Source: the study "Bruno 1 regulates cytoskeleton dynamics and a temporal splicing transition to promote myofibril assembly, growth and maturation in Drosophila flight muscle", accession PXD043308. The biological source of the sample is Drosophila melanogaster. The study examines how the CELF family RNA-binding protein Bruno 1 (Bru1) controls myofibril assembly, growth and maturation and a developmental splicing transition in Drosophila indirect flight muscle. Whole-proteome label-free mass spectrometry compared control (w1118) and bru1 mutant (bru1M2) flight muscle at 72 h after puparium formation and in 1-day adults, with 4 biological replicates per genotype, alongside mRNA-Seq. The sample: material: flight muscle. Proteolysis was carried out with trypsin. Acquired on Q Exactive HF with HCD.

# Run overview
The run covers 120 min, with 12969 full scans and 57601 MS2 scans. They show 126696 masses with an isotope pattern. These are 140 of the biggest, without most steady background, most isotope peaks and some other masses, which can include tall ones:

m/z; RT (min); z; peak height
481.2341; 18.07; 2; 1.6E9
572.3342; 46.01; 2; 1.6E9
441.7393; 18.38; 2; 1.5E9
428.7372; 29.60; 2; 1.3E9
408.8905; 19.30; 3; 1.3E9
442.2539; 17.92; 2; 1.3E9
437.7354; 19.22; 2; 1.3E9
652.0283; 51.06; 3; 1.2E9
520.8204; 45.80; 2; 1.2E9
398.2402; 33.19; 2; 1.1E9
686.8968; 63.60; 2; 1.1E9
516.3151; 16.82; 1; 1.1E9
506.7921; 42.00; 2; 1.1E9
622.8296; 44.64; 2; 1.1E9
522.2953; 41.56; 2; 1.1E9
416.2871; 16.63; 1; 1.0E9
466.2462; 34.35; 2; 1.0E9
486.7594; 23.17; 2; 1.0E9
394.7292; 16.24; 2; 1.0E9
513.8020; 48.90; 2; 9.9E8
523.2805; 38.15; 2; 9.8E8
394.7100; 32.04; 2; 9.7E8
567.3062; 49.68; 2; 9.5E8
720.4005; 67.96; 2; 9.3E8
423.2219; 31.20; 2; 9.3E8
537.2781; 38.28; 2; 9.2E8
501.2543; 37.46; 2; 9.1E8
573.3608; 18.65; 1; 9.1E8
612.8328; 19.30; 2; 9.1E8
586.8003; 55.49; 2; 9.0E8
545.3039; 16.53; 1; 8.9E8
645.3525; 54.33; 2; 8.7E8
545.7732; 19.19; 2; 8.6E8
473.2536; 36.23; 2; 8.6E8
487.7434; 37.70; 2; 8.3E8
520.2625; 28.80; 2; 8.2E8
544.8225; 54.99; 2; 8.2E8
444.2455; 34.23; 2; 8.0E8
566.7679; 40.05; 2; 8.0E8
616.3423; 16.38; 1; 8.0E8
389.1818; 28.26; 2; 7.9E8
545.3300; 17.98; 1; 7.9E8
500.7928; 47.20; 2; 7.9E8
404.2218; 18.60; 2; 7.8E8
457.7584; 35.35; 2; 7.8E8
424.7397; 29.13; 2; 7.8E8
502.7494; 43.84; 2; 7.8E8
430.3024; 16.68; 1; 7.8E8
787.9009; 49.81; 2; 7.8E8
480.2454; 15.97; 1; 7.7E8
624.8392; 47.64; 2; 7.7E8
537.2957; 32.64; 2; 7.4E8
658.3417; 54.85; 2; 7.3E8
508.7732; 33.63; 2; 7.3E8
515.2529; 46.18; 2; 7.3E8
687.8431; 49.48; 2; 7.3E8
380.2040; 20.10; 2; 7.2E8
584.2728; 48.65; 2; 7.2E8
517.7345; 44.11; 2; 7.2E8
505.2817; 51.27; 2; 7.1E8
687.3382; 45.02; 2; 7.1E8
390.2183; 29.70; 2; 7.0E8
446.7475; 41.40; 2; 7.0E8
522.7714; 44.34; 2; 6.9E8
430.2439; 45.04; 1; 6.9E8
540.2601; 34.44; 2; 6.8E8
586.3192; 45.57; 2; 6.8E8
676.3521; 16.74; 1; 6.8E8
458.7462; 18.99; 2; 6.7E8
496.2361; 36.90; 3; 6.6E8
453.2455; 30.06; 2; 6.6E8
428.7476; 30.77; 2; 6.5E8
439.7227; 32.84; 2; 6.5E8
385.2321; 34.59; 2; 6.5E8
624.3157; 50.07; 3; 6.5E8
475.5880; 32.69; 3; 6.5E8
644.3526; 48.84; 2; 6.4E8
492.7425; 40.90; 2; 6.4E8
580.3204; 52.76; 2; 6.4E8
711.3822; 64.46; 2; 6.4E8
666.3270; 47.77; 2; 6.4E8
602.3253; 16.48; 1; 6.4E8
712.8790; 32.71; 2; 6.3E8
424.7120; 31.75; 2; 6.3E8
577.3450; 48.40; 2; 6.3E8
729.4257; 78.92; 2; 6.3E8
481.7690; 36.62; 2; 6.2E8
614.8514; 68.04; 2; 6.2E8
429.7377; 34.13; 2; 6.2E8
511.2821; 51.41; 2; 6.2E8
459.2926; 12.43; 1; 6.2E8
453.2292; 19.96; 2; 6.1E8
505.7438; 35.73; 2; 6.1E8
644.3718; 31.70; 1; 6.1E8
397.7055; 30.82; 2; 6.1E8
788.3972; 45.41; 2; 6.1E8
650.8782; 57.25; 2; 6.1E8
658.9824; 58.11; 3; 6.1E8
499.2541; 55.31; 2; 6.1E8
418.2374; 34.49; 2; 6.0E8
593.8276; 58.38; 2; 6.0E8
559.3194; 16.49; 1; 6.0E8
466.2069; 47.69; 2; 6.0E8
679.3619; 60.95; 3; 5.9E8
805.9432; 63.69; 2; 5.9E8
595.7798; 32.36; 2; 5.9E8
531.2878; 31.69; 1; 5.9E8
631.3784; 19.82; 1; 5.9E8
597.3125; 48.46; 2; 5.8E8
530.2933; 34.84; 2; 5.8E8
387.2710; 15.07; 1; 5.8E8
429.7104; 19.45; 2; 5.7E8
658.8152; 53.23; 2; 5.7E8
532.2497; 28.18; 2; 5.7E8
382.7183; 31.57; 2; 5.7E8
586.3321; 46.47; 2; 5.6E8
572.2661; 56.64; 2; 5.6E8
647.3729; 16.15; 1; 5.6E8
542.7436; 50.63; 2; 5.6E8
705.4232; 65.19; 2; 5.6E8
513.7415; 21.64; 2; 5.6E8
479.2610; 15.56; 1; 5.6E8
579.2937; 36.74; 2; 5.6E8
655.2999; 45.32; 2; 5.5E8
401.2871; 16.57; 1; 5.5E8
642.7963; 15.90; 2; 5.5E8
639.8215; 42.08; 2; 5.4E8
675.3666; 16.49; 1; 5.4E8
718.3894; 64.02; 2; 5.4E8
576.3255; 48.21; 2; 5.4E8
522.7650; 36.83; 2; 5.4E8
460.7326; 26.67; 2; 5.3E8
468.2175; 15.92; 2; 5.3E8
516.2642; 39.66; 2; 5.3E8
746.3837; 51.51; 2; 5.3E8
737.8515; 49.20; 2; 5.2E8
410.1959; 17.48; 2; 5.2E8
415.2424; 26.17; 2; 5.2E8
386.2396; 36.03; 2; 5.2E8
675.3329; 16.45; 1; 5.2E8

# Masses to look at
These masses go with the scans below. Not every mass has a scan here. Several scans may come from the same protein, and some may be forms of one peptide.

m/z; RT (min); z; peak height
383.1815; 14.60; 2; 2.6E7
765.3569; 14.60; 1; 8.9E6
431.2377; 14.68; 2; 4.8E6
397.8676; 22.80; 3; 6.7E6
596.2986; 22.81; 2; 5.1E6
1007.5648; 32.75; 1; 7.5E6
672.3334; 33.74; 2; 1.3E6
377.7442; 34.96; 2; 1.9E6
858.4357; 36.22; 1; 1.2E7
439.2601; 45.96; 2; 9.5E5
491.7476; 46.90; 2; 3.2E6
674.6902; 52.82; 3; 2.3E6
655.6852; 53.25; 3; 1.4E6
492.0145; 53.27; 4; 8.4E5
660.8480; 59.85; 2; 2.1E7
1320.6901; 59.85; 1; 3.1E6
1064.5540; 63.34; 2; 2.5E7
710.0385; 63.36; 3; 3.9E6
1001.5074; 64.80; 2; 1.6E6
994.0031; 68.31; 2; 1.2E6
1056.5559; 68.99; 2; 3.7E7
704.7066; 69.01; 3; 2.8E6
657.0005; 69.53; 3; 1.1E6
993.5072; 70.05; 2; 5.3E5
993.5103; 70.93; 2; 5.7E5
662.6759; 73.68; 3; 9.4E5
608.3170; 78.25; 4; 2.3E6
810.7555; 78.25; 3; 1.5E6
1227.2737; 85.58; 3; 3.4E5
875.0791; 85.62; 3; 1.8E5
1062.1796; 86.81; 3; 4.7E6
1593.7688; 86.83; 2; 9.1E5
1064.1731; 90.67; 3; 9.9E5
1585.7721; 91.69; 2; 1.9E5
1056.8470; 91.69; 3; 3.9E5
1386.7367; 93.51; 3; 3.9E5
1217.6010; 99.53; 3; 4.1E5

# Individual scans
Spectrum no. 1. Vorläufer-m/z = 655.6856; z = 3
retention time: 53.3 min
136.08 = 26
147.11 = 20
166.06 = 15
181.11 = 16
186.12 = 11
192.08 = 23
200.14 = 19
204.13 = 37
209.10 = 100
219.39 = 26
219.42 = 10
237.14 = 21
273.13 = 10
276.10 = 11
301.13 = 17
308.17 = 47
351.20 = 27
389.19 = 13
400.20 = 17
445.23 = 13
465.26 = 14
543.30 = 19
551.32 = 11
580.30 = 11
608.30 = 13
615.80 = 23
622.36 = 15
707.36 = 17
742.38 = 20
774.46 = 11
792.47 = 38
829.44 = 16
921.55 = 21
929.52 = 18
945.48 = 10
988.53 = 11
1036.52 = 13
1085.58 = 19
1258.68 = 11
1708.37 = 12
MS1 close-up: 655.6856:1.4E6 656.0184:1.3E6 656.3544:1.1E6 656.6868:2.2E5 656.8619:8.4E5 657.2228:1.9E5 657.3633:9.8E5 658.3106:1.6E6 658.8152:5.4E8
Plausible peptides:
  AHVHYVVTEHGIASLFGK - firm
Protein: GM14349p (anon-WO0153538.36, Q9VAC1)
Interpreted peaks:
- 209.10: b2+
- 308.17: b3+
- 792.47: y8+
- 204.13: y2+
- 351.20: y3+
- 136.08: imm(Y)
- 615.80: b11++
- 237.14: int HV
- 147.11: y1+
- 742.38: b14-H2O++
- 929.52: y9+
- 707.36: b6+
- 400.20: int VHY
- 301.13: int HY
- 829.44: y15++
- 181.11: a2+
- 622.36: y6+
- 465.26: y9++
- 608.30: b5+
- 1036.52: b9+
- 445.23: b4+
- 1258.68: y12+
- 580.30: y11++
- 186.12: y2-H2O+
- 551.32: y5+
- 273.13: int HY-CO

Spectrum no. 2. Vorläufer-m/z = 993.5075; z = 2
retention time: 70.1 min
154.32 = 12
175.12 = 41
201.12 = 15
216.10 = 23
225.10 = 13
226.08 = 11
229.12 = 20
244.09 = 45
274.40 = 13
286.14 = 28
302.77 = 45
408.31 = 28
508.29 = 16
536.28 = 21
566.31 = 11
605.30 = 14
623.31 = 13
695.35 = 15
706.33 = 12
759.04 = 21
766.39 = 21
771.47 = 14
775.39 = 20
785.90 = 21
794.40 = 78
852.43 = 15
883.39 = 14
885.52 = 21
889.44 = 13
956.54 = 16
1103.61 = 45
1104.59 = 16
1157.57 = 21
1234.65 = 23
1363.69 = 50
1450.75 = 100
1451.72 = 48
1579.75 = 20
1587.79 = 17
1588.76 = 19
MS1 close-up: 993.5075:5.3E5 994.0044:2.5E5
Plausible peptides:
  DLGIHSEMFANGVVELVR - firm
Protein: GM14349p (anon-WO0153538.36, Q9VAC1)
Interpreted peaks:
- 1450.75: y13+
- 794.40: y14++
- 1363.69: y12+
- 1103.61: y10+
- 175.12: y1+
- 286.14: b3+
- 1234.65: y11+
- 885.52: y8+
- 536.28: b5+
- 229.12: b2+
- 1587.79: y14+
- 956.54: y9+
- 508.29: a5+
- 201.12: a2+
- 605.30: b6-H2O+
- 771.47: y7+
- 883.39: b8+
- 623.31: b6+
- 225.10: int HS

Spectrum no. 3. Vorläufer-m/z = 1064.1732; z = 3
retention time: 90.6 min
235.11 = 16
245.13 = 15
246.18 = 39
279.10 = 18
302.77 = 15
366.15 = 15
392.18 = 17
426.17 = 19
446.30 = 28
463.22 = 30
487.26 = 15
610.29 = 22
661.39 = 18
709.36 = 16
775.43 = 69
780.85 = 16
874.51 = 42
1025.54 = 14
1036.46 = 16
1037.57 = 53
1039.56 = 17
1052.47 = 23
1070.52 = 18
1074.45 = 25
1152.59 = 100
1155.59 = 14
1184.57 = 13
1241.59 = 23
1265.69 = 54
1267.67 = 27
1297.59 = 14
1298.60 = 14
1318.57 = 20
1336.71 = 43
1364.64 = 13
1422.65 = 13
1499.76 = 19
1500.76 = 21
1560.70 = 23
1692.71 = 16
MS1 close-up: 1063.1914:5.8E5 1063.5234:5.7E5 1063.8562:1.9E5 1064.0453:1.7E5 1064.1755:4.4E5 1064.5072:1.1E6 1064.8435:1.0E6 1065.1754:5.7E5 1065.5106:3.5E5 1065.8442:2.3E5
Plausible peptides:
  ALYDFVDNNPFIEMYAIDYVNNTSIVK, carrying a sodium ion in place of a proton (+21.982 Da) at an undetermined site - good
Protein: GM14349p (anon-WO0153538.36, Q9VAC1)
Interpreted peaks:
- 1152.59: y10+
- 775.43: y7+
- 1265.69: y11+
- 1037.57: y9+
- 1336.71: y12+
- 874.51: y8+
- 246.18: y2+
- 463.22: b4+
- 446.30: y4+
- 1074.45: b9+
- 1560.70: b13+
- 1241.59: y21++
- 610.29: b5+
- 1500.76: y13+ iso1
- 1318.57: b11+
- 1499.76: y13+
- 426.17: int YDF
- 279.10: int YD
- 661.39: y6+
- 392.18: int LYD
- 709.36: b6+
- 235.11: int YA
- 366.15: int MYA
- 487.26: int PFIE
- 245.13: int PF
- 1364.64: y23++

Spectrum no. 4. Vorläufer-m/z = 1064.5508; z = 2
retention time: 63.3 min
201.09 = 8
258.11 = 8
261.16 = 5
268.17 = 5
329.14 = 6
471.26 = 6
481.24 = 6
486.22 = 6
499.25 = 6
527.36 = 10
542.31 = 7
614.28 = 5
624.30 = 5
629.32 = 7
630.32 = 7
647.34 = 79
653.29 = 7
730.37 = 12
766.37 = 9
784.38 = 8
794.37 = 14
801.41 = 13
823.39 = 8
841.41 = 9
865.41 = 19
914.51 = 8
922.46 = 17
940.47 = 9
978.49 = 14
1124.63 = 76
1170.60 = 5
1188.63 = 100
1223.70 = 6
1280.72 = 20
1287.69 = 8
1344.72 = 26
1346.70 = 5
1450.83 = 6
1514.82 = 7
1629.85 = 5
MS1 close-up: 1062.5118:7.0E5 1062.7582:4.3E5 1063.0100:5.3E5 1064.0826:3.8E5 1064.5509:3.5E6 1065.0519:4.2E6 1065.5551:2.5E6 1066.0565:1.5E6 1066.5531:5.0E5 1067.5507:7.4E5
Plausible peptides:
  GAAEGLDGLGVPIIAM[Oxidation]PSTTNK - firm
Protein: GM14349p (anon-WO0153538.36, Q9VAC1)
Interpreted peaks:
- 1188.63: y11+
- 647.34: y6+
- 1124.63: y11-CH4SO+
- 1344.72: y13+
- 1280.72: y13-CH4SO+
- 865.41: y8+
- 922.46: b11-H2O+
- 794.37: y7+
- 978.49: y9+
- 801.41: y8-CH4SO+
- 730.37: y7-CH4SO+
- 841.41: b10+
- 766.37: b9-H2O+
- 940.47: b11+
- 784.38: b9+
- 823.39: b10-H2O+
- 201.09: int AE
- 258.11: int AEG
- 1287.69: y12+
- 653.29: b8-H2O+
- 630.32: y6-NH3+
- 629.32: y6-H2O+
- 1514.82: y15+
- 1223.70: y12-CH4SO+
- 329.14: b4+
- 499.25: b6+
- 481.24: b6-H2O+
- 1450.83: y15-CH4SO+
- 1629.85: y16+
- 614.28: b7+
- 261.16: y2+

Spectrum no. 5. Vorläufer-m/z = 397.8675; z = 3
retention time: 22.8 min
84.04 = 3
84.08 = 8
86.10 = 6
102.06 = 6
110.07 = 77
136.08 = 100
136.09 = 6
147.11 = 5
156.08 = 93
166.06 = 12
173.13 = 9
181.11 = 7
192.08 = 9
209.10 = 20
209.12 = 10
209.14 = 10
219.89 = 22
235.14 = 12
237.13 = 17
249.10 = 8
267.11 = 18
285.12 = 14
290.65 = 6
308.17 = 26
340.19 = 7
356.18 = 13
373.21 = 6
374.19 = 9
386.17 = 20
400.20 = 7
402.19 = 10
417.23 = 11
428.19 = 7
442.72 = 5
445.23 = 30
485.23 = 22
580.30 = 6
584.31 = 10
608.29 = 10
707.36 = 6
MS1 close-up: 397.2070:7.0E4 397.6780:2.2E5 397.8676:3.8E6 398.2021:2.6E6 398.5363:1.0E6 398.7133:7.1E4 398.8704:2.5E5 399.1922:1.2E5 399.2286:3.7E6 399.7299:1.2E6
Against scan 1, the neutral mass is about 773.45 Da lighter. The peaks in common include scan 1's b2+, b3+, b4+, b5+ and b6+. Moved by the same mass, divided by the ion's charge: that scan's y12+ to 485.23 (y4+ here), y15++ to 442.72 (y7++ here).
Plausible peptides:
  AHVHYVVTEH - firm
Protein: GM14349p (anon-WO0153538.36, Q9VAC1)
Interpreted peaks:
- 136.08: imm(Y)
- 156.08: y1+
- 110.07: imm(H)
- 445.23: b4+
- 308.17: b3+
- 485.23: y4+
- 209.10: b2+
- 386.17: y3+
- 267.11: y2-H2O+
- 237.13: int HV
- 285.12: y2+
- 417.23: a4+
- 209.14: int HV-CO
- 584.31: y5+
- 608.29: b5+
- 374.19: y6++
- 181.11: a2+
- 400.20: int VHY
- 102.06: imm(E)
- 580.30: a5+
- 707.36: b6+
- 442.72: y7++
- 84.04: imm(E-H2O)

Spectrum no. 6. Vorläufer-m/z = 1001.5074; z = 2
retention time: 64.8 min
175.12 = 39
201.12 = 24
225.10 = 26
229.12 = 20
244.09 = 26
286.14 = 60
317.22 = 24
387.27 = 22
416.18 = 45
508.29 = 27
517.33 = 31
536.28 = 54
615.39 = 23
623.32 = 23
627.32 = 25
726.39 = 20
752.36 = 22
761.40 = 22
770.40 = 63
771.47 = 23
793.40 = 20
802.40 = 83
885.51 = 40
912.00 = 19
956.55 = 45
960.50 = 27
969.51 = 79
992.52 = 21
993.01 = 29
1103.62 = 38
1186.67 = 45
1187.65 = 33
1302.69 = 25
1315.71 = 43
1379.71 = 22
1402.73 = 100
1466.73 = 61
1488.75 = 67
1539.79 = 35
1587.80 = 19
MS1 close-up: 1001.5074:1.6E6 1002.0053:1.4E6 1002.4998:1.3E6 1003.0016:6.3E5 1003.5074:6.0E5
Compared with scan 2, this peptide measures about 16.00 Da heavier. Recurring here: scan 2's b2+, b3+, b5+, b6+, y1+, y8+, y9+ and y10+. Shifted by that mass, divided by the ion's charge: that scan's y12+ to 1379.71, y13+ to 1466.73, y14++ to 802.40.
Plausible peptides:
  DLGIHSEM[Oxidation]FANGVVELVR - firm
Protein: GM14349p (anon-WO0153538.36, Q9VAC1)
Interpreted peaks:
- 1402.73: y13-CH4SO+
- 802.40: y14++
- 969.51: parent-CH4SO++
- 770.40: y14-CH4SO++
- 1466.73: y13+
- 286.14: b3+
- 536.28: b5+
- 956.55: y9+
- 1186.67: y11-CH4SO+
- 1315.71: y12-CH4SO+
- 885.51: y8+
- 175.12: y1+
- 1103.62: y10+
- 1539.79: y14-CH4SO+
- 993.01: parent-NH3++
- 508.29: a5+
- 225.10: int HS
- 201.12: a2+
- 623.32: b6+
- 615.39: y5+
- 387.27: y3+
- 1379.71: y12+
- 752.36: b7+
- 793.40: y14-H2O++
- 229.12: b2+

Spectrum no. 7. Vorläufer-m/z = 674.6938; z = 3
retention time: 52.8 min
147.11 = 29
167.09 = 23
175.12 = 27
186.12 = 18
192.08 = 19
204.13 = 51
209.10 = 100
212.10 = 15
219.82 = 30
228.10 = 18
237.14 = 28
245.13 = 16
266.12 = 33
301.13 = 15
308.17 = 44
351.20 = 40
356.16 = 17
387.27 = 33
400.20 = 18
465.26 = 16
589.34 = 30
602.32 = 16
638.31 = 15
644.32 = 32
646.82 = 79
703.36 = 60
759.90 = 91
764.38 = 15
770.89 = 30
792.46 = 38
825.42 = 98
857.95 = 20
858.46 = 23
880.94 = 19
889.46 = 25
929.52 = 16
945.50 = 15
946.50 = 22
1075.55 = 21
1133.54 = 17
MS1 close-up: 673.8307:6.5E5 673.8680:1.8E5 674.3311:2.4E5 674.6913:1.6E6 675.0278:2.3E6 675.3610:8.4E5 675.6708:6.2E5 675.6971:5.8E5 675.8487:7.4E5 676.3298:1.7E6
Plausible peptides:
  AHVH[Carbamidomethyl]YVVTEHGIASLFGK - tentative
Protein: GM14349p (anon-WO0153538.36, Q9VAC1), if the peptide is right
Interpreted peaks:
- 209.10: b2+
- 204.13: y2+
- 308.17: b3+
- 351.20: y3+
- 792.46: y8+
- 644.32: b11++
- 770.89: b14-H2O++
- 147.11: y1+
- 858.46: y15++ iso1
- 857.95: y15++
- 186.12: y2-H2O+
- 465.26: y9++
- 929.52: y9+
- 764.38: b6+

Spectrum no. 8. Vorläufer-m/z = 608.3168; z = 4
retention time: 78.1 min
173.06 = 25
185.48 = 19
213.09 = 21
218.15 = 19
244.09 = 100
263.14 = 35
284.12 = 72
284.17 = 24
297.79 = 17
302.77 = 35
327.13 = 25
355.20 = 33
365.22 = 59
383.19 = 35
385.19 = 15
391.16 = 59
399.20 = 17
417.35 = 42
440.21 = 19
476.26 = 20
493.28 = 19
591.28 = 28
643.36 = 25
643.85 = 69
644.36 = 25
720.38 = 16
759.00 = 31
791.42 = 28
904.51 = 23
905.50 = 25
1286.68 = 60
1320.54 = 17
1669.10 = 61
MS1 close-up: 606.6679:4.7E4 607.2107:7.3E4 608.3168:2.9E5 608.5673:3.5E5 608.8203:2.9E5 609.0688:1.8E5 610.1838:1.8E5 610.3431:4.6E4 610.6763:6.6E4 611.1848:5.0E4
Plausible peptides:
  DGATLQMGIGSIPDAVLAALHN[Deamidated]HK - good
Protein: GM14349p (anon-WO0153538.36, Q9VAC1)
Interpreted peaks:
- 244.09: b3+
- 284.12: int PDA
- 643.85: y12++
- 1286.68: y12+
- 383.19: int PDAV
- 355.20: int GSIP
- 791.42: y7+
- 327.13: b4-H2O+
- 173.06: b2+
- 284.17: y2+
- 904.51: y8+
- 440.21: b5-H2O+
- 399.20: y3+
- 720.38: y6+

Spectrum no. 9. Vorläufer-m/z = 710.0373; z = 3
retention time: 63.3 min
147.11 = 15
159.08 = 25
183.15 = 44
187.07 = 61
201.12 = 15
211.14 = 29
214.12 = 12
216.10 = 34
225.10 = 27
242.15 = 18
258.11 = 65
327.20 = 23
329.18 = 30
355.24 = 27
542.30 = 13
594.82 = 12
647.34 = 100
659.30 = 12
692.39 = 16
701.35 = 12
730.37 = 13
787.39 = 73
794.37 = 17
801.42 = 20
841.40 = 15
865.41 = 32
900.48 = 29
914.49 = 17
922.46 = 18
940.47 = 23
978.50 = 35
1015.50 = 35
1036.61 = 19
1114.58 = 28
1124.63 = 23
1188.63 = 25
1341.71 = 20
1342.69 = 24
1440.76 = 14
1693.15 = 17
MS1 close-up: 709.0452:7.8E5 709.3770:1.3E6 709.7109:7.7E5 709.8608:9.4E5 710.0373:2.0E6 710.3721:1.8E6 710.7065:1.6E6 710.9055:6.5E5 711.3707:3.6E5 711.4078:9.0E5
The same neutral mass as scan 4, in a different charge state and at about the same time. The peaks in common include that scan's b10+, b11+, y6+, y7+, y8+, y9+ and y11+.
Plausible peptides:
  GAAEGLDGLGVPIIAM[Oxidation]PSTTNK - good
Protein: GM14349p (anon-WO0153538.36, Q9VAC1)
Interpreted peaks:
- 647.34: y6+
- 258.11: int AEG
- 978.50: y9+
- 865.41: y8+
- 900.48: y18++
- 1188.63: y11+
- 327.20: int GLGV
- 940.47: b11+
- 1124.63: y11-CH4SO+
- 922.46: b11-H2O+
- 914.49: y9-CH4SO+
- 794.37: y7+
- 841.40: b10+
- 147.11: y1+
- 542.30: int PIIAM[Oxidation]
- 730.37: y7-CH4SO+
- 594.82: y11++

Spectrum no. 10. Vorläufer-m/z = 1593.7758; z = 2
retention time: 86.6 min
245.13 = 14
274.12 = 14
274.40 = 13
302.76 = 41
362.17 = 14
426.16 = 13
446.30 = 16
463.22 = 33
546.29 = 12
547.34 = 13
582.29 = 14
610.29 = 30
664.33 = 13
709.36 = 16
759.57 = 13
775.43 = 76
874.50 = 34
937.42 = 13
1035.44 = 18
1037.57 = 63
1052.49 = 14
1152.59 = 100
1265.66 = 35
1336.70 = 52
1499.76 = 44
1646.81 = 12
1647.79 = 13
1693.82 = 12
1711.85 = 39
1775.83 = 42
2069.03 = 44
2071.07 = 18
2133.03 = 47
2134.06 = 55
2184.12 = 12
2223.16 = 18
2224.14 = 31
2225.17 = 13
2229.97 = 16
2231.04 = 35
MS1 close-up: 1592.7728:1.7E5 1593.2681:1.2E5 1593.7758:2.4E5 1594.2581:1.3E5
Plausible peptides:
  ALYDFVDNNPFIEM[Oxidation]YAIDYVNNTSIVK as its M+2 isotope - good
Protein: GM14349p (anon-WO0153538.36, Q9VAC1)
Interpreted peaks:
- 1152.59: y10+
- 775.43: y7+
- 1037.57: y9+
- 1336.70: y12+
- 2133.03: y18+
- 1499.76: y13+
- 1775.83: y15+
- 1711.85: y15-CH4SO+
- 1265.66: y11+
- 874.50: y8+
- 463.22: b4+
- 610.29: b5+
- 1035.44: b9-NH3+
- 446.30: y4+
- 709.36: b6+
- 1052.49: b9+
- 245.13: int PF
- 362.17: int DFV
- 582.29: a5+
- 547.34: y5+
- 426.16: int YDF
- 1646.81: y14+

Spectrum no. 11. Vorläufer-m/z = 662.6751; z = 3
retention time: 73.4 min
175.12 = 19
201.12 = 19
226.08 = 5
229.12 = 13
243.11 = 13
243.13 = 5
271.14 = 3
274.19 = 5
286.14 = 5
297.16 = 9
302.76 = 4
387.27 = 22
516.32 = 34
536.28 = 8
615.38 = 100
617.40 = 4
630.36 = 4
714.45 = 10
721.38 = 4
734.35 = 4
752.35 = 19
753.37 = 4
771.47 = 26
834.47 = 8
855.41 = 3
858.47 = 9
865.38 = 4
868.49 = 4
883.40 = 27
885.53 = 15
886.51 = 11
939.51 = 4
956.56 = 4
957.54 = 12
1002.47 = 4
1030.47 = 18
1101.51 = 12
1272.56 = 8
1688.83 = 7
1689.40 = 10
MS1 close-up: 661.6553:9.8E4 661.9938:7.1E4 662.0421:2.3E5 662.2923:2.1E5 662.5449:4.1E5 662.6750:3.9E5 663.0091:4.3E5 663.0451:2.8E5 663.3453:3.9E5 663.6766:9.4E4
The same neutral mass as scan 2, at another charge, but 3 min later. Shared peaks include that scan's b2+, b3+, b5+, b8+, y1+, y7+, y8+ and y9+.
Plausible peptides:
  DLGIHSEMFANGVVELVR - firm
Protein: GM14349p (anon-WO0153538.36, Q9VAC1)
Interpreted peaks:
- 615.38: y5+
- 516.32: y4+
- 883.40: b8+
- 771.47: y7+
- 387.27: y3+
- 201.12: a2+
- 752.35: b7+
- 175.12: y1+
- 1030.47: b9+
- 885.53: y8+
- 243.11: int ANG
- 229.12: b2+
- 1101.51: b10+
- 714.45: y6+
- 1272.56: b12+
- 536.28: b5+
- 243.13: int EL
- 274.19: y2+
- 286.14: b3+
- 868.49: y8-NH3+
- 865.38: b8-H2O+
- 956.56: y9+
- 734.35: b7-H2O+
- 1002.47: a9+
- 271.14: int NGV
- 855.41: a8+

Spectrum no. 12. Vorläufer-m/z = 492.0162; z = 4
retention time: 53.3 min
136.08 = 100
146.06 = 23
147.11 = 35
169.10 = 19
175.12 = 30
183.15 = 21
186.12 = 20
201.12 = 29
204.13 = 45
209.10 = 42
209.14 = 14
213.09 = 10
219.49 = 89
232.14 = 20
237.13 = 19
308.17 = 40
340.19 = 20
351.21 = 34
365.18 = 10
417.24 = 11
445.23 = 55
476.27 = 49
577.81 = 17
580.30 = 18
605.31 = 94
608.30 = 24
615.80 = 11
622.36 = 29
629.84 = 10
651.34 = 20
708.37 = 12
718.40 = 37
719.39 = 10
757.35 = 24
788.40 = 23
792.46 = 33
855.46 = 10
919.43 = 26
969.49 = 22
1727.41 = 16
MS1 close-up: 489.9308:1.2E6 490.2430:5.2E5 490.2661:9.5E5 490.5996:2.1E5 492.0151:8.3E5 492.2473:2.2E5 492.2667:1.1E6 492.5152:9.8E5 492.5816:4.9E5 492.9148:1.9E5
The same neutral mass as scan 1, at another charge and at about the same time. Recurring here: that scan's b5+, b11++, y1+, y2+, y3+, y6+, y8+ and y11++.
Plausible peptides:
  AHVHYVVTEHGIASLFGK - firm
Protein: GM14349p (anon-WO0153538.36, Q9VAC1)
Interpreted peaks:
- 136.08: imm(Y)
- 445.23: b4+
- 204.13: y2+
- 209.10: b2+
- 308.17: b3+
- 147.11: y1+
- 351.21: y3+
- 792.46: y8+
- 201.12: int VT
- 622.36: y6+
- 608.30: b5+
- 186.12: y2-H2O+
- 237.13: int HV
- 580.30: y11++
- 209.14: int HV-CO
- 417.24: a4+
- 615.80: b11++
- 629.84: y12++

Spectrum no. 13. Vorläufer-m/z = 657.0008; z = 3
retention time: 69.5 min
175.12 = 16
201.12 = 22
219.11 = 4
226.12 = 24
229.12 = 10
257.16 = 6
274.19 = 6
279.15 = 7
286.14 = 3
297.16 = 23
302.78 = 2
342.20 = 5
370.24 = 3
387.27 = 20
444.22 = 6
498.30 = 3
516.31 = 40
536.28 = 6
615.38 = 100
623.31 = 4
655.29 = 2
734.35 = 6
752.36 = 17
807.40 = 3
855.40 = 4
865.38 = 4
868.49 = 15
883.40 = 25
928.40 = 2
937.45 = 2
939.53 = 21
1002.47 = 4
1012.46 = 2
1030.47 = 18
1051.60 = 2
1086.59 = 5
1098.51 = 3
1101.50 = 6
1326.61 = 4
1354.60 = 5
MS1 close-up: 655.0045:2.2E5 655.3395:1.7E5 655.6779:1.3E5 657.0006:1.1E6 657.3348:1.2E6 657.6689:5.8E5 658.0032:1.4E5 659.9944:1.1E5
Against scan 2, the neutral mass is about 17.02 Da lighter. Recurring here: that scan's b2+, b3+, b5+, b6+, b8+ and y1+. Moved by the same mass: that scan's y8+ to 868.49, y9+ to 939.53, y10+ to 1086.59.
Plausible peptides:
  DLGIHSEMFAN[Ammonia-loss]GVVELVR - fair
Protein: GM14349p (anon-WO0153538.36, Q9VAC1), if the peptide is right
Interpreted peaks:
- 615.38: y5+
- 516.31: y4+
- 883.40: b8+
- 201.12: a2+
- 939.53: y9+
- 387.27: y3+
- 1030.47: b9+
- 752.36: b7+
- 175.12: y1+
- 868.49: y8+
- 229.12: b2+
- 257.16: y2-NH3+
- 1101.50: b10+
- 734.35: b7-H2O+
- 274.19: y2+
- 536.28: b5+
- 1086.59: y10+
- 342.20: int VEL
- 1354.60: b13+
- 623.31: b6+
- 1326.61: a13+
- 1002.47: a9+
- 865.38: b8-H2O+
- 219.11: int FA
- 855.40: a8+
- 370.24: y3-NH3+
- 286.14: b3+
- 498.30: y4-H2O+
- 1012.46: b9-H2O+

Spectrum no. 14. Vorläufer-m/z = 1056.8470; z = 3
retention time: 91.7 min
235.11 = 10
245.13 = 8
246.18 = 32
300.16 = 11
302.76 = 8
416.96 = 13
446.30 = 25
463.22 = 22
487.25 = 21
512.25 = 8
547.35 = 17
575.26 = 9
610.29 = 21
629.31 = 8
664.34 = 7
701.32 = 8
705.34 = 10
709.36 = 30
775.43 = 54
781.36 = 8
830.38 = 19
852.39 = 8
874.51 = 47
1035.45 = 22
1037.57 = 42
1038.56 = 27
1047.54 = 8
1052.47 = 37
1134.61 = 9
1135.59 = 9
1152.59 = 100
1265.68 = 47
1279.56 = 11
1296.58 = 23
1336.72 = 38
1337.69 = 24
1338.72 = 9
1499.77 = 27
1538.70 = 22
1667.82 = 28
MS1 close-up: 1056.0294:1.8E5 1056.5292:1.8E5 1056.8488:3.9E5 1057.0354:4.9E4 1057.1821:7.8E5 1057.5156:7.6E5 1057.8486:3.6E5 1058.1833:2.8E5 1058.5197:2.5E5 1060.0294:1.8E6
Compared with scan 3, the neutral mass is about 21.98 Da lighter. The peaks in common include scan 3's y4+, y7+, y8+, y9+, y10+, y11+, y12+ and y13+. Moved by the same mass: that scan's b9+ to 1052.47, b11+ to 1296.58, b13+ to 1538.70.
Plausible peptides:
  ALYDFVDNNPFIEMYAIDYVNNTSIVK - firm
Protein: GM14349p (anon-WO0153538.36, Q9VAC1)
Interpreted peaks:
- 1152.59: y10+
- 775.43: y7+
- 1265.68: y11+
- 874.51: y8+
- 1037.57: y9+
- 1336.72: y12+
- 1052.47: b9+
- 246.18: y2+
- 709.36: b6+
- 1499.77: y13+
- 446.30: y4+
- 1296.58: b11+
- 1538.70: b13+
- 1035.45: b9-NH3+
- 463.22: b4+
- 610.29: b5+
- 487.25: int PFIE
- 547.35: y5+
- 300.16: int AID
- 1279.56: b11-NH3+
- 235.11: int YA
- 245.13: int PF
- 781.36: int PFIEMY

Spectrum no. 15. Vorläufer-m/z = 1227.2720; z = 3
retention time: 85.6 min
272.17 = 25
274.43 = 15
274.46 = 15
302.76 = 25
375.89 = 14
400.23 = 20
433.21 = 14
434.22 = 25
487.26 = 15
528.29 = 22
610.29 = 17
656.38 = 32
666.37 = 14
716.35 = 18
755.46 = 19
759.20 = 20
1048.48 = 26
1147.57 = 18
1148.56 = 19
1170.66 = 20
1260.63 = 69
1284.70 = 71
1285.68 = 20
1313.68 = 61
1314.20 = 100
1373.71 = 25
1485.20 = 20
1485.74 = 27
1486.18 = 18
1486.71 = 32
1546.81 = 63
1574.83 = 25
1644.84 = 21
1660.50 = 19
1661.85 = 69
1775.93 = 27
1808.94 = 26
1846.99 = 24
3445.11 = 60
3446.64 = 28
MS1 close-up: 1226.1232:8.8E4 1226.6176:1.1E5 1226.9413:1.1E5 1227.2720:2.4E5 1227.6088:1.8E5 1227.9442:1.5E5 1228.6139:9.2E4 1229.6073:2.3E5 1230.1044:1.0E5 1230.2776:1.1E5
Plausible peptides:
  ALYDFVDNNPFIEMYAIDYVNNTSIVKQQPR as its M+2 isotope - tentative
  ALYDFVDN[Deamidated]NPFIEMYAIDYVNNTSIVKQQPR as its M+1 isotope - speculative
  ALYDFVDNN[Deamidated]PFIEMYAIDYVNNTSIVKQQPR as its M+1 isotope - speculative
Either deamidation, or the instrument picked a heavier isotope.
Protein: GM14349p (anon-WO0153538.36, Q9VAC1)
Interpreted peaks for the leading candidate:
- 1284.70: y11+
- 1661.85: y14+
- 1546.81: y13+
- 1313.68: y22++
- 656.38: y5+
- 272.17: y2+
- 528.29: y4+
- 1644.84: y14-NH3+
- 1485.20: y25++
- 1170.66: y10+
- 400.23: y3+
- 755.46: y6+
- 610.29: b5+

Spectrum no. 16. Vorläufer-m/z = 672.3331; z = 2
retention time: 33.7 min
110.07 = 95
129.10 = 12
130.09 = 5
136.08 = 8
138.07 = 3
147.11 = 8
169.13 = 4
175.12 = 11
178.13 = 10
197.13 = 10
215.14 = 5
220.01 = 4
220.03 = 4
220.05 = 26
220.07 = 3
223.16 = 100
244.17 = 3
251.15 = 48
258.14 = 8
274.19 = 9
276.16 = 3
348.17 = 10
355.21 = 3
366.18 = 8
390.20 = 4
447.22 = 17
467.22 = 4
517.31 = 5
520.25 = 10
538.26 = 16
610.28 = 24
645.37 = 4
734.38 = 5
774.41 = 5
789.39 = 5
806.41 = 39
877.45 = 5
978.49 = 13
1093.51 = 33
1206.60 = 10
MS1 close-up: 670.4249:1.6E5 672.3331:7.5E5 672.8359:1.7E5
Plausible peptides:
  HIDTAPVYGNEK - firm
Protein: LD24679p (Ar5, Q9VHX4)
Interpreted peaks:
- 223.16: a2+
- 110.07: imm(H)
- 251.15: b2+
- 806.41: y7+
- 1093.51: y10+
- 610.28: y5+
- 447.22: y4+
- 538.26: b5+
- 978.49: y9+
- 129.10: y1-H2O+
- 520.25: b5-H2O+
- 1206.60: y11+
- 197.13: int PV
- 348.17: b3-H2O+
- 366.18: b3+
- 136.08: imm(Y)
- 147.11: y1+
- 258.14: y2-H2O+
- 877.45: y8+
- 130.09: y1-NH3+
- 734.38: b7+
- 390.20: y3+
- 169.13: int PV-CO
- 467.22: b4+
- 276.16: y2+

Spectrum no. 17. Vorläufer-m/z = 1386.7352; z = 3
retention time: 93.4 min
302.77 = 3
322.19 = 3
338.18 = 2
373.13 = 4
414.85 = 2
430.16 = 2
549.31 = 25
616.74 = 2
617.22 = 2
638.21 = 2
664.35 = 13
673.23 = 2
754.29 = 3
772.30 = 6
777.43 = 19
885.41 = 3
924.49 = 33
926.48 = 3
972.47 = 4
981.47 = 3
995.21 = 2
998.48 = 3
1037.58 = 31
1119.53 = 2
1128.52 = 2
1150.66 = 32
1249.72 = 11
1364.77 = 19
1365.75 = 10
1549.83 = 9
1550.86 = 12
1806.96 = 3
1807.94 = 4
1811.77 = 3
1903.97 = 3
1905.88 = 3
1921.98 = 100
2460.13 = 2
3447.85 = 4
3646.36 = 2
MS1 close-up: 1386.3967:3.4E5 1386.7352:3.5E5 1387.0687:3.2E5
Plausible peptides: none found

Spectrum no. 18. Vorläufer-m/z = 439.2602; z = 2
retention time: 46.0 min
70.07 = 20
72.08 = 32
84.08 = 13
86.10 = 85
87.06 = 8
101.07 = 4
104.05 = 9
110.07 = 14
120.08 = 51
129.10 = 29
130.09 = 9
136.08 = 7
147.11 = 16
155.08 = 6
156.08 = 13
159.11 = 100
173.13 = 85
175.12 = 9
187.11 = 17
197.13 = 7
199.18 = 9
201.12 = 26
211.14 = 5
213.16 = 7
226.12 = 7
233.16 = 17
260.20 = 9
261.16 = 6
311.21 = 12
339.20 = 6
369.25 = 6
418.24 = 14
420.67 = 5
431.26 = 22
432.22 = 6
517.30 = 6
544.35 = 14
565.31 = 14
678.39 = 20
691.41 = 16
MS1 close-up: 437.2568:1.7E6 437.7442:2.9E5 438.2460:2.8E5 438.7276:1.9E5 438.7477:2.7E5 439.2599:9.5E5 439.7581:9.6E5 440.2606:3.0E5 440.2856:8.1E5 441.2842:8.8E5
Plausible peptides:
  SVFLGNIK - firm
Protein: 6-phosphogluconate dehydrogenase, decarboxylating (Pgd, P41572)
Interpreted peaks:
- 159.11: a2+
- 86.10: imm(L/I)
- 120.08: imm(F)
- 72.08: imm(V)
- 129.10: y1-H2O+
- 431.26: y4+
- 187.11: b2+
- 233.16: int FL-CO
- 147.11: y1+
- 691.41: y6+
- 544.35: y5+
- 84.08: imm(K-NH3)
- 260.20: y2+
- 130.09: y1-NH3+
- 87.06: imm(N)
- 261.16: int FL
- 432.22: int FLGN

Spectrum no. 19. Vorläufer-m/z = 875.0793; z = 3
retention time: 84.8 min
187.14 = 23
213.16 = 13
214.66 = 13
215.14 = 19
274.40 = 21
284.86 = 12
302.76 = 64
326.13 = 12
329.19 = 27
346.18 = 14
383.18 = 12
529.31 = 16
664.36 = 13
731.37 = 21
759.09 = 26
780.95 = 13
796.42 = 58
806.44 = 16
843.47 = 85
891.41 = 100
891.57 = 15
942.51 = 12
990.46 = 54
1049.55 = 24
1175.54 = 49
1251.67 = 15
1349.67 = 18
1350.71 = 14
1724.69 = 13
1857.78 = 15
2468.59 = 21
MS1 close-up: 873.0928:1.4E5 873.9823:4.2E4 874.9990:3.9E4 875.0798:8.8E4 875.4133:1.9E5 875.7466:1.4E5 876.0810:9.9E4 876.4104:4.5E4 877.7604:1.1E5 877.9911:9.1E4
Plausible peptides:
  MTAINSC[Carbamidomethyl]IEVDLTGQVC[Carbamidomethyl]SDSIGPR - good
Protein: GM14349p (anon-WO0153538.36, Q9VAC1)
Interpreted peaks:
- 891.41: b8+
- 990.46: y9+
- 1175.54: y11+
- 329.19: y3+
- 731.37: y7+
- 529.31: y5+

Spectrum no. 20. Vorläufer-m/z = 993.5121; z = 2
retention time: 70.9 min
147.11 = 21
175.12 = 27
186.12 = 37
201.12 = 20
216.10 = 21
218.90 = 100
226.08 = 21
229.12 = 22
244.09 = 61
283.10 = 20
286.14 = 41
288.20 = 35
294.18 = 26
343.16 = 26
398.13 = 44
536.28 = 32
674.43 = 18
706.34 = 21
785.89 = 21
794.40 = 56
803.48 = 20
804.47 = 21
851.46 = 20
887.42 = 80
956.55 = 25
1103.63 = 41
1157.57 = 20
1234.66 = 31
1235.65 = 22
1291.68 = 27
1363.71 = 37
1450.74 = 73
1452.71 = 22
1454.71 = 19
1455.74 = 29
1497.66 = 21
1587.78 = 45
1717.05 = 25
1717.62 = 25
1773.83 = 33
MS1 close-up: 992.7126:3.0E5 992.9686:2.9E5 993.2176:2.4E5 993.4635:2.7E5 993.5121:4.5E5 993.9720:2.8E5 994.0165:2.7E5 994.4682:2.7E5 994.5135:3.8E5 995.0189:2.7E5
Same neutral mass as scan 11, at another charge, but 3 min earlier. Recurring here: scan 11's b2+, b3+, b5+, y1+ and y9+.
Plausible peptides:
  DLGIHSEMFANGVVELVR - firm
Protein: GM14349p (anon-WO0153538.36, Q9VAC1)
Interpreted peaks:
- 1450.74: y13+
- 794.40: y14++
- 1587.78: y14+
- 286.14: b3+
- 1103.63: y10+
- 1363.71: y12+
- 536.28: b5+
- 1234.66: y11+
- 175.12: y1+
- 956.55: y9+
- 229.12: b2+
- 1452.71: b14-H2O+
- 785.89: y14-NH3++
- 201.12: a2+

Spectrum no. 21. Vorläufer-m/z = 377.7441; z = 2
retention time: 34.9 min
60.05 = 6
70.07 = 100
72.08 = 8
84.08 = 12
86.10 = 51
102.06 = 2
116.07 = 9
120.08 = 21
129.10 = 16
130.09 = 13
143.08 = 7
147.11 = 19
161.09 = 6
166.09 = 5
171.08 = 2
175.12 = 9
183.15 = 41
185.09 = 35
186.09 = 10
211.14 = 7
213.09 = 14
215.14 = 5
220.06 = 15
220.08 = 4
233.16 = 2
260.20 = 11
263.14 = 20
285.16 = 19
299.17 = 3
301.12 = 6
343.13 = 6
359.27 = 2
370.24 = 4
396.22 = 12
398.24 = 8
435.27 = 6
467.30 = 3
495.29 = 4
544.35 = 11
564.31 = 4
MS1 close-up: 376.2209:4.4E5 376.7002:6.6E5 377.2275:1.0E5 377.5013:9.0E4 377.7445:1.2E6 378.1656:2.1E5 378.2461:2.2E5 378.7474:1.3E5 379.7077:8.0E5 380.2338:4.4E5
Plausible peptides:
  PIANVIK - tentative
Interpreted peaks:
- 70.07: imm(P)
- 86.10: imm(L/I)
- 183.15: a2+
- 285.16: int ANV
- 147.11: y1+
- 129.10: y1-H2O+
- 130.09: y1-NH3+
- 396.22: b4+
- 84.08: imm(K-NH3)
- 260.20: y2+
- 544.35: y5+
- 186.09: int AN
- 398.24: int IANV
- 72.08: imm(V)
- 211.14: b2+
- 495.29: b5+
- 467.30: a5+
- 299.17: int IAN
- 359.27: y3+

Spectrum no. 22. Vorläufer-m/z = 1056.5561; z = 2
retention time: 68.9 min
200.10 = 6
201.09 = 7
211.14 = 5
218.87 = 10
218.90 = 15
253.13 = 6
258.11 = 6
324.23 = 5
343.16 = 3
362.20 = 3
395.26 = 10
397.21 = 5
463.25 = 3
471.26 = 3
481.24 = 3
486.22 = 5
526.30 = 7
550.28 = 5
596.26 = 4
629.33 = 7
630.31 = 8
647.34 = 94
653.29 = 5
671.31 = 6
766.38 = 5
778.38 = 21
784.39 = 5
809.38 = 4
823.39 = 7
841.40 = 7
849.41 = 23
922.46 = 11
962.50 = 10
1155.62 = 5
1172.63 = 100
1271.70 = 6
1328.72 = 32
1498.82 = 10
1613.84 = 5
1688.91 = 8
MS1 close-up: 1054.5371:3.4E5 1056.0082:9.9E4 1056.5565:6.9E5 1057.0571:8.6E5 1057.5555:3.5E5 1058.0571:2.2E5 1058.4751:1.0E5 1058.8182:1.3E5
Compared with scan 4, this peptide measures about 15.99 Da lighter. Shared peaks include that scan's b9+, b10+ and y6+. Shifted by that mass: that scan's y7+ to 778.38, y8+ to 849.41, y9+ to 962.50, y11+ to 1172.63, y12+ to 1271.70.
Plausible peptides:
  GAAEGLDGLGVPIIAMPSTTNK - firm
Protein: GM14349p (anon-WO0153538.36, Q9VAC1)
Interpreted peaks:
- 1172.63: y11+
- 647.34: y6+
- 1328.72: y13+
- 849.41: y8+
- 778.38: y7+
- 922.46: b11-H2O+
- 962.50: y9+
- 395.26: int PIIA
- 1498.82: y15+
- 630.31: y6-NH3+
- 201.09: int AE
- 823.39: b10-H2O+
- 629.33: y6-H2O+
- 841.40: b10+
- 526.30: int PIIAM
- 258.11: int AEG
- 671.31: b8+
- 1271.70: y12+
- 200.10: b3+
- 1613.84: y16+
- 1155.62: y11-NH3+
- 324.23: int PII
- 784.39: b9+
- 653.29: b8-H2O+
- 766.38: b9-H2O+
- 550.28: y5+
- 211.14: int PI
- 343.16: int GLDG
- 463.25: y4+
- 362.20: y3+
- 481.24: b6-H2O+

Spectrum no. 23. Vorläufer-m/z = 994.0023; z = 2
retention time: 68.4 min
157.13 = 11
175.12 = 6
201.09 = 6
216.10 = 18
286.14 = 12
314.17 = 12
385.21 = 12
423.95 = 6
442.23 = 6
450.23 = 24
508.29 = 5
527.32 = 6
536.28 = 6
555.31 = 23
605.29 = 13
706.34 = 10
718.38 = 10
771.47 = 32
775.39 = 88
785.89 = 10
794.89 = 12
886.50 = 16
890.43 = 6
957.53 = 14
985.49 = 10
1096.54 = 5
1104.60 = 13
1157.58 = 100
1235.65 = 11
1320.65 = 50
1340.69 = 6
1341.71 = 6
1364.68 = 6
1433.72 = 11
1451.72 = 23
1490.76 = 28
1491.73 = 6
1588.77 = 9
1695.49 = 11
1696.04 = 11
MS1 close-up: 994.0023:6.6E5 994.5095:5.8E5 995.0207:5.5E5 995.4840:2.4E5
Against scan 20, this peptide measures about 0.98 Da heavier. Recurring here: scan 20's b3+, b5+ and y1+. Shifted by that mass: scan 20's y9+ to 957.53, y10+ to 1104.60, y11+ to 1235.65, y12+ to 1364.68, y13+ to 1451.72.
Plausible peptides:
  DLGIHSEMFAN[Deamidated]GVVELVR - firm
Protein: GM14349p (anon-WO0153538.36, Q9VAC1)
Interpreted peaks:
- 771.47: y7+
- 1451.72: y13+
- 886.50: y8+
- 957.53: y9+
- 1104.60: y10+
- 385.21: int GVVE
- 794.89: y14++
- 286.14: b3+
- 1433.72: y13-H2O+
- 1235.65: y11+
- 985.49: parent-NH3++
- 785.89: y14-H2O++
- 1588.77: y14+
- 536.28: b5+
- 175.12: y1+
- 1364.68: y12+
- 508.29: a5+

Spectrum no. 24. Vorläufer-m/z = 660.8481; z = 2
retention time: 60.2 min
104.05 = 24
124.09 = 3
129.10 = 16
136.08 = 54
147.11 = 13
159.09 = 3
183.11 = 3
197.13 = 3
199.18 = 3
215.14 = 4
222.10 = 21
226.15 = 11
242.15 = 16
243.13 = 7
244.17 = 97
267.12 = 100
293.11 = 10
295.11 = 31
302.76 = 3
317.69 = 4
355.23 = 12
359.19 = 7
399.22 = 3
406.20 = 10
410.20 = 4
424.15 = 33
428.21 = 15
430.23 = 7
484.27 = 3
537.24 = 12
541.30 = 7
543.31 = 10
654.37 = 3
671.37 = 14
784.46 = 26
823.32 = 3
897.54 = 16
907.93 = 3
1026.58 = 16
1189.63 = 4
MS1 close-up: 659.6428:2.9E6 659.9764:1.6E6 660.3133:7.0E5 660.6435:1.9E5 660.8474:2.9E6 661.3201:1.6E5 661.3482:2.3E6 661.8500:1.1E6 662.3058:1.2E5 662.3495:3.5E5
Plausible peptides:
  MYELIQIADPK - firm
Protein: GM14349p (anon-WO0153538.36, Q9VAC1)
Interpreted peaks:
- 267.12: a2+
- 244.17: y2+
- 136.08: imm(Y)
- 424.15: b3+
- 295.11: b2+
- 784.46: y7+
- 104.05: imm(M)
- 129.10: y1-H2O+
- 242.15: int IQ
- 897.54: y8+
- 1026.58: y9+
- 428.21: int QIAD
- 671.37: y6+
- 147.11: y1+
- 355.23: int LIQ
- 537.24: b4+
- 226.15: y2-H2O+
- 543.31: y5+
- 293.11: int YE
- 406.20: int YEL
- 359.19: y3+
- 430.23: y4+
- 243.13: int EL
- 215.14: int EL-CO
- 484.27: int ELIQ

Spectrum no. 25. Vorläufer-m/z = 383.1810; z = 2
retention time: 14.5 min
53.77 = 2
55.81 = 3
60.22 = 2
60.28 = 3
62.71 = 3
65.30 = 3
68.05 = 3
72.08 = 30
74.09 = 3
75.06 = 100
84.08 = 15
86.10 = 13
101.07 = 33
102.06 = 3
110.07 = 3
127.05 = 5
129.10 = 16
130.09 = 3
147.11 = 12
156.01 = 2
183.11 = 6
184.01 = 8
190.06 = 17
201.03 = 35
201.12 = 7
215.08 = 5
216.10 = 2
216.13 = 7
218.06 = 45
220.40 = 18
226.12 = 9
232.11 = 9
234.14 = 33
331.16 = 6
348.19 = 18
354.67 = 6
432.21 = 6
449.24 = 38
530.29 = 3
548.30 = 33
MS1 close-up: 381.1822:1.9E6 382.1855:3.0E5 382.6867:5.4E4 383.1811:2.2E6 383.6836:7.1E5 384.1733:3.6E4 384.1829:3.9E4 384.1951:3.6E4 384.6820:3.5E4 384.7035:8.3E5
Plausible peptides:
  GC[Carbamidomethyl]VTNSK - firm
Protein: GM14349p (anon-WO0153538.36, Q9VAC1)
Interpreted peaks:
- 218.06: b2+
- 449.24: y4+
- 548.30: y5+
- 234.14: y2+
- 72.08: imm(V)
- 348.19: y3+
- 190.06: a2+
- 129.10: y1-H2O+
- 84.08: imm(K-NH3)
- 147.11: y1+
- 216.13: y2-H2O+
- 201.12: int VT
- 331.16: y3-NH3+
- 354.67: y6++
- 183.11: int VT-H2O
- 432.21: y4-NH3+
- 530.29: y5-H2O+
- 130.09: y1-NH3+
- 216.10: int TN

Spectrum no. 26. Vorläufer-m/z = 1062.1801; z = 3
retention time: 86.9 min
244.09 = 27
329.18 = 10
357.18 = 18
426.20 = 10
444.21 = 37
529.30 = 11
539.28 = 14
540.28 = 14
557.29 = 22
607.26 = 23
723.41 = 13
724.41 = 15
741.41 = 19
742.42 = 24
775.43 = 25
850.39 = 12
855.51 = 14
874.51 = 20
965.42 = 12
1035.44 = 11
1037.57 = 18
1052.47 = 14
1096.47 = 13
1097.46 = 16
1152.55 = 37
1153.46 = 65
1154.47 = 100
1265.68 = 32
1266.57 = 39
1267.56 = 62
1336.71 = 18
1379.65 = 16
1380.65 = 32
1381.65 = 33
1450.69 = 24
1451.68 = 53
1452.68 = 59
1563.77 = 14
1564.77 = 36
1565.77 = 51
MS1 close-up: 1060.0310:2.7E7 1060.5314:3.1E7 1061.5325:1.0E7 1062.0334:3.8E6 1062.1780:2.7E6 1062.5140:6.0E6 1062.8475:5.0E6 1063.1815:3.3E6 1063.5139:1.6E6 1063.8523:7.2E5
Compared with scan 14, the neutral mass is about 16.00 Da heavier. The peaks in common include scan 14's b9+, y7+, y8+, y9+, y11+ and y12+.
Plausible peptides:
  ALYDFVDNNPFIEM[Oxidation]YAIDYVNNTSIVK - tentative
Protein: GM14349p (anon-WO0153538.36, Q9VAC1), if the peptide is right
Interpreted peaks:
- 1265.68: y11+
- 775.43: y7+
- 874.51: y8+
- 1037.57: y9+
- 1336.71: y12+
- 1052.47: b9+
- 1035.44: b9-NH3+

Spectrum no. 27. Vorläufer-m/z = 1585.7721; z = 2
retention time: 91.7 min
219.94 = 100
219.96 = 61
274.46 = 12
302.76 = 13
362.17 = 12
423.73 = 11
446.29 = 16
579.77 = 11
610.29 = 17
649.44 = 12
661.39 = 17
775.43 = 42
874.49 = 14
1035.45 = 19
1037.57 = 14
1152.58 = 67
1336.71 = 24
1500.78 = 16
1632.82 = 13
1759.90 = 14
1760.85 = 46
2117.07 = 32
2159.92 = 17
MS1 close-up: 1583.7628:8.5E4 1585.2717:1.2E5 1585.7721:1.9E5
Plausible peptides:
  ALYDFVDNNPFIEMYAIDYVNNTSIVK as its M+2 isotope - good
Protein: GM14349p (anon-WO0153538.36, Q9VAC1)
Interpreted peaks:
- 1152.58: y10+
- 775.43: y7+
- 2117.07: y18+
- 1336.71: y12+
- 1035.45: b9-NH3+
- 610.29: b5+
- 661.39: y6+
- 446.29: y4+
- 1037.57: y9+
- 874.49: y8+
- 362.17: int DFV

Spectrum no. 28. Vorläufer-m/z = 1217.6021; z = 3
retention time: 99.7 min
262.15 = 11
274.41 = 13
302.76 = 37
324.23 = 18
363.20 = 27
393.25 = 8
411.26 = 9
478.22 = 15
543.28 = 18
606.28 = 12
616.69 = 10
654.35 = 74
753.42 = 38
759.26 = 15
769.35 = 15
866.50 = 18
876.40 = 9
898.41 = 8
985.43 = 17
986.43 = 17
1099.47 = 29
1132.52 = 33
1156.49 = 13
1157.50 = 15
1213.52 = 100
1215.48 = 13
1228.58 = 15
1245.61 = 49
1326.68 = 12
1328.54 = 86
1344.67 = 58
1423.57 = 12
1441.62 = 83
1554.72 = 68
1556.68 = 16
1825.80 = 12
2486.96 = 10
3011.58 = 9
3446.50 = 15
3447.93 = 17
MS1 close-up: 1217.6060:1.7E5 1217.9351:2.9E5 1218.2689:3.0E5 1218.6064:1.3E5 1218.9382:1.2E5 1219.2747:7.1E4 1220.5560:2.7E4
Plausible peptides:
  AGSAVDDFIQQLVPLLSAGDVIIDGGNSEYQDTSR - firm
Protein: 6-phosphogluconate dehydrogenase, decarboxylating (Pgd, P41572)
Interpreted peaks:
- 1213.52: y11+
- 1328.54: y12+
- 1441.62: y13+
- 1554.72: y14+
- 1344.67: b13+
- 1245.61: b12+
- 1132.52: b11+
- 1099.47: y9+
- 363.20: y3+
- 324.23: int PLL
- 985.43: y8+
- 986.43: y8+ iso1
- 769.35: y6+
- 1228.58: b12-NH3+
- 1157.50: y10+ iso1
- 478.22: y4+
- 1156.49: y10+
- 1825.80: y17+
- 606.28: y5+
- 1326.68: b13-H2O+
- 262.15: y2+
- 876.40: b9+
- 411.26: int PLLS

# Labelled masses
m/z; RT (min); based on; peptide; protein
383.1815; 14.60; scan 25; GC[Carbamidomethyl]VTNSK; GM14349p (Q9VAC1)
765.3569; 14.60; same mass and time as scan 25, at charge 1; GC[Carbamidomethyl]VTNSK; GM14349p (Q9VAC1)
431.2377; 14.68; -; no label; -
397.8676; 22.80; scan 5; AHVHYVVTEH; GM14349p (Q9VAC1)
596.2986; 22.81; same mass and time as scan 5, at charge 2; AHVHYVVTEH; GM14349p (Q9VAC1)
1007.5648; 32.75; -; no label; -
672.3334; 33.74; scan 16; HIDTAPVYGNEK; Ar5
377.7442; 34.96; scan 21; PIANVIK (uncertain); -
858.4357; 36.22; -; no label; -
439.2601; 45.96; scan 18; SVFLGNIK; Pgd
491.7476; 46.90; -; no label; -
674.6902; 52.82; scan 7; AHVH[Carbamidomethyl]YVVTEHGIASLFGK (only a guess); GM14349p (Q9VAC1), if the peptide is right
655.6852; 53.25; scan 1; AHVHYVVTEHGIASLFGK; GM14349p (Q9VAC1)
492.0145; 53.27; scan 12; AHVHYVVTEHGIASLFGK; GM14349p (Q9VAC1)
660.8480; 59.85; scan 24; MYELIQIADPK; GM14349p (Q9VAC1)
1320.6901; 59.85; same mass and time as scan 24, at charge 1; MYELIQIADPK; GM14349p (Q9VAC1)
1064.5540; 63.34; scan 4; GAAEGLDGLGVPIIAM[Oxidation]PSTTNK; GM14349p (Q9VAC1)
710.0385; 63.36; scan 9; GAAEGLDGLGVPIIAM[Oxidation]PSTTNK; GM14349p (Q9VAC1)
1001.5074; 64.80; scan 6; DLGIHSEM[Oxidation]FANGVVELVR; GM14349p (Q9VAC1)
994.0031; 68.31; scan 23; DLGIHSEMFAN[Deamidated]GVVELVR; GM14349p (Q9VAC1)
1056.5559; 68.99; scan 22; GAAEGLDGLGVPIIAMPSTTNK; GM14349p (Q9VAC1)
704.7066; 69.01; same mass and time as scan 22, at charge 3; GAAEGLDGLGVPIIAMPSTTNK; GM14349p (Q9VAC1)
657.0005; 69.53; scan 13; DLGIHSEMFAN[Ammonia-loss]GVVELVR (uncertain); GM14349p (Q9VAC1), if the peptide is right
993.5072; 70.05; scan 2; DLGIHSEMFANGVVELVR; GM14349p (Q9VAC1)
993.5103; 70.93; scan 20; DLGIHSEMFANGVVELVR; GM14349p (Q9VAC1)
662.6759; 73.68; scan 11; DLGIHSEMFANGVVELVR; GM14349p (Q9VAC1)
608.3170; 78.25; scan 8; DGATLQMGIGSIPDAVLAALHN[Deamidated]HK; GM14349p (Q9VAC1)
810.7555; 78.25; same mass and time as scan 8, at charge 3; DGATLQMGIGSIPDAVLAALHN[Deamidated]HK; GM14349p (Q9VAC1)
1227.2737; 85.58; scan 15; ALYDFVDNNPFIEMYAIDYVNNTSIVKQQPR as its M+2 isotope (uncertain); GM14349p (Q9VAC1)
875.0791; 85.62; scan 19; MTAINSC[Carbamidomethyl]IEVDLTGQVC[Carbamidomethyl]SDSIGPR; GM14349p (Q9VAC1)
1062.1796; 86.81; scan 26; ALYDFVDNNPFIEM[Oxidation]YAIDYVNNTSIVK (uncertain); GM14349p (Q9VAC1), if the peptide is right
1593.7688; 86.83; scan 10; ALYDFVDNNPFIEM[Oxidation]YAIDYVNNTSIVK as its M+2 isotope; GM14349p (Q9VAC1)
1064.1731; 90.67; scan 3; ALYDFVDNNPFIEMYAIDYVNNTSIVK with a sodium ion in place of a proton (+21.982 Da) (unlocalised); GM14349p (Q9VAC1)
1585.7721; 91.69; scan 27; ALYDFVDNNPFIEMYAIDYVNNTSIVK as its M+2 isotope; GM14349p (Q9VAC1)
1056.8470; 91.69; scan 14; ALYDFVDNNPFIEMYAIDYVNNTSIVK; GM14349p (Q9VAC1)
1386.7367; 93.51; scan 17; no label; -
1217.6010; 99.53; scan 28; AGSAVDDFIQQLVPLLSAGDVIIDGGNSEYQDTSR; Pgd

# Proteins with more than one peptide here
- Scans 1, 2, 3, 4, 5, 6, 8, 9, 10, 11, 12, 14, 15, 19, 20, 22, 23, 24, 25 and 27: 10 peptides of GM14349p (anon-WO0153538.36, Q9VAC1). These scans cover residues 248-289, 291-297, 315-369, 383-404, 424-441 and 447-457 of its 477 residues. Scans 7, 13 and 26 may belong here too.
- Scans 18 and 28: 2 peptides of 6-phosphogluconate dehydrogenase, decarboxylating (Pgd, P41572). These scans cover residues 78-112 and 368-375 of its 481 residues.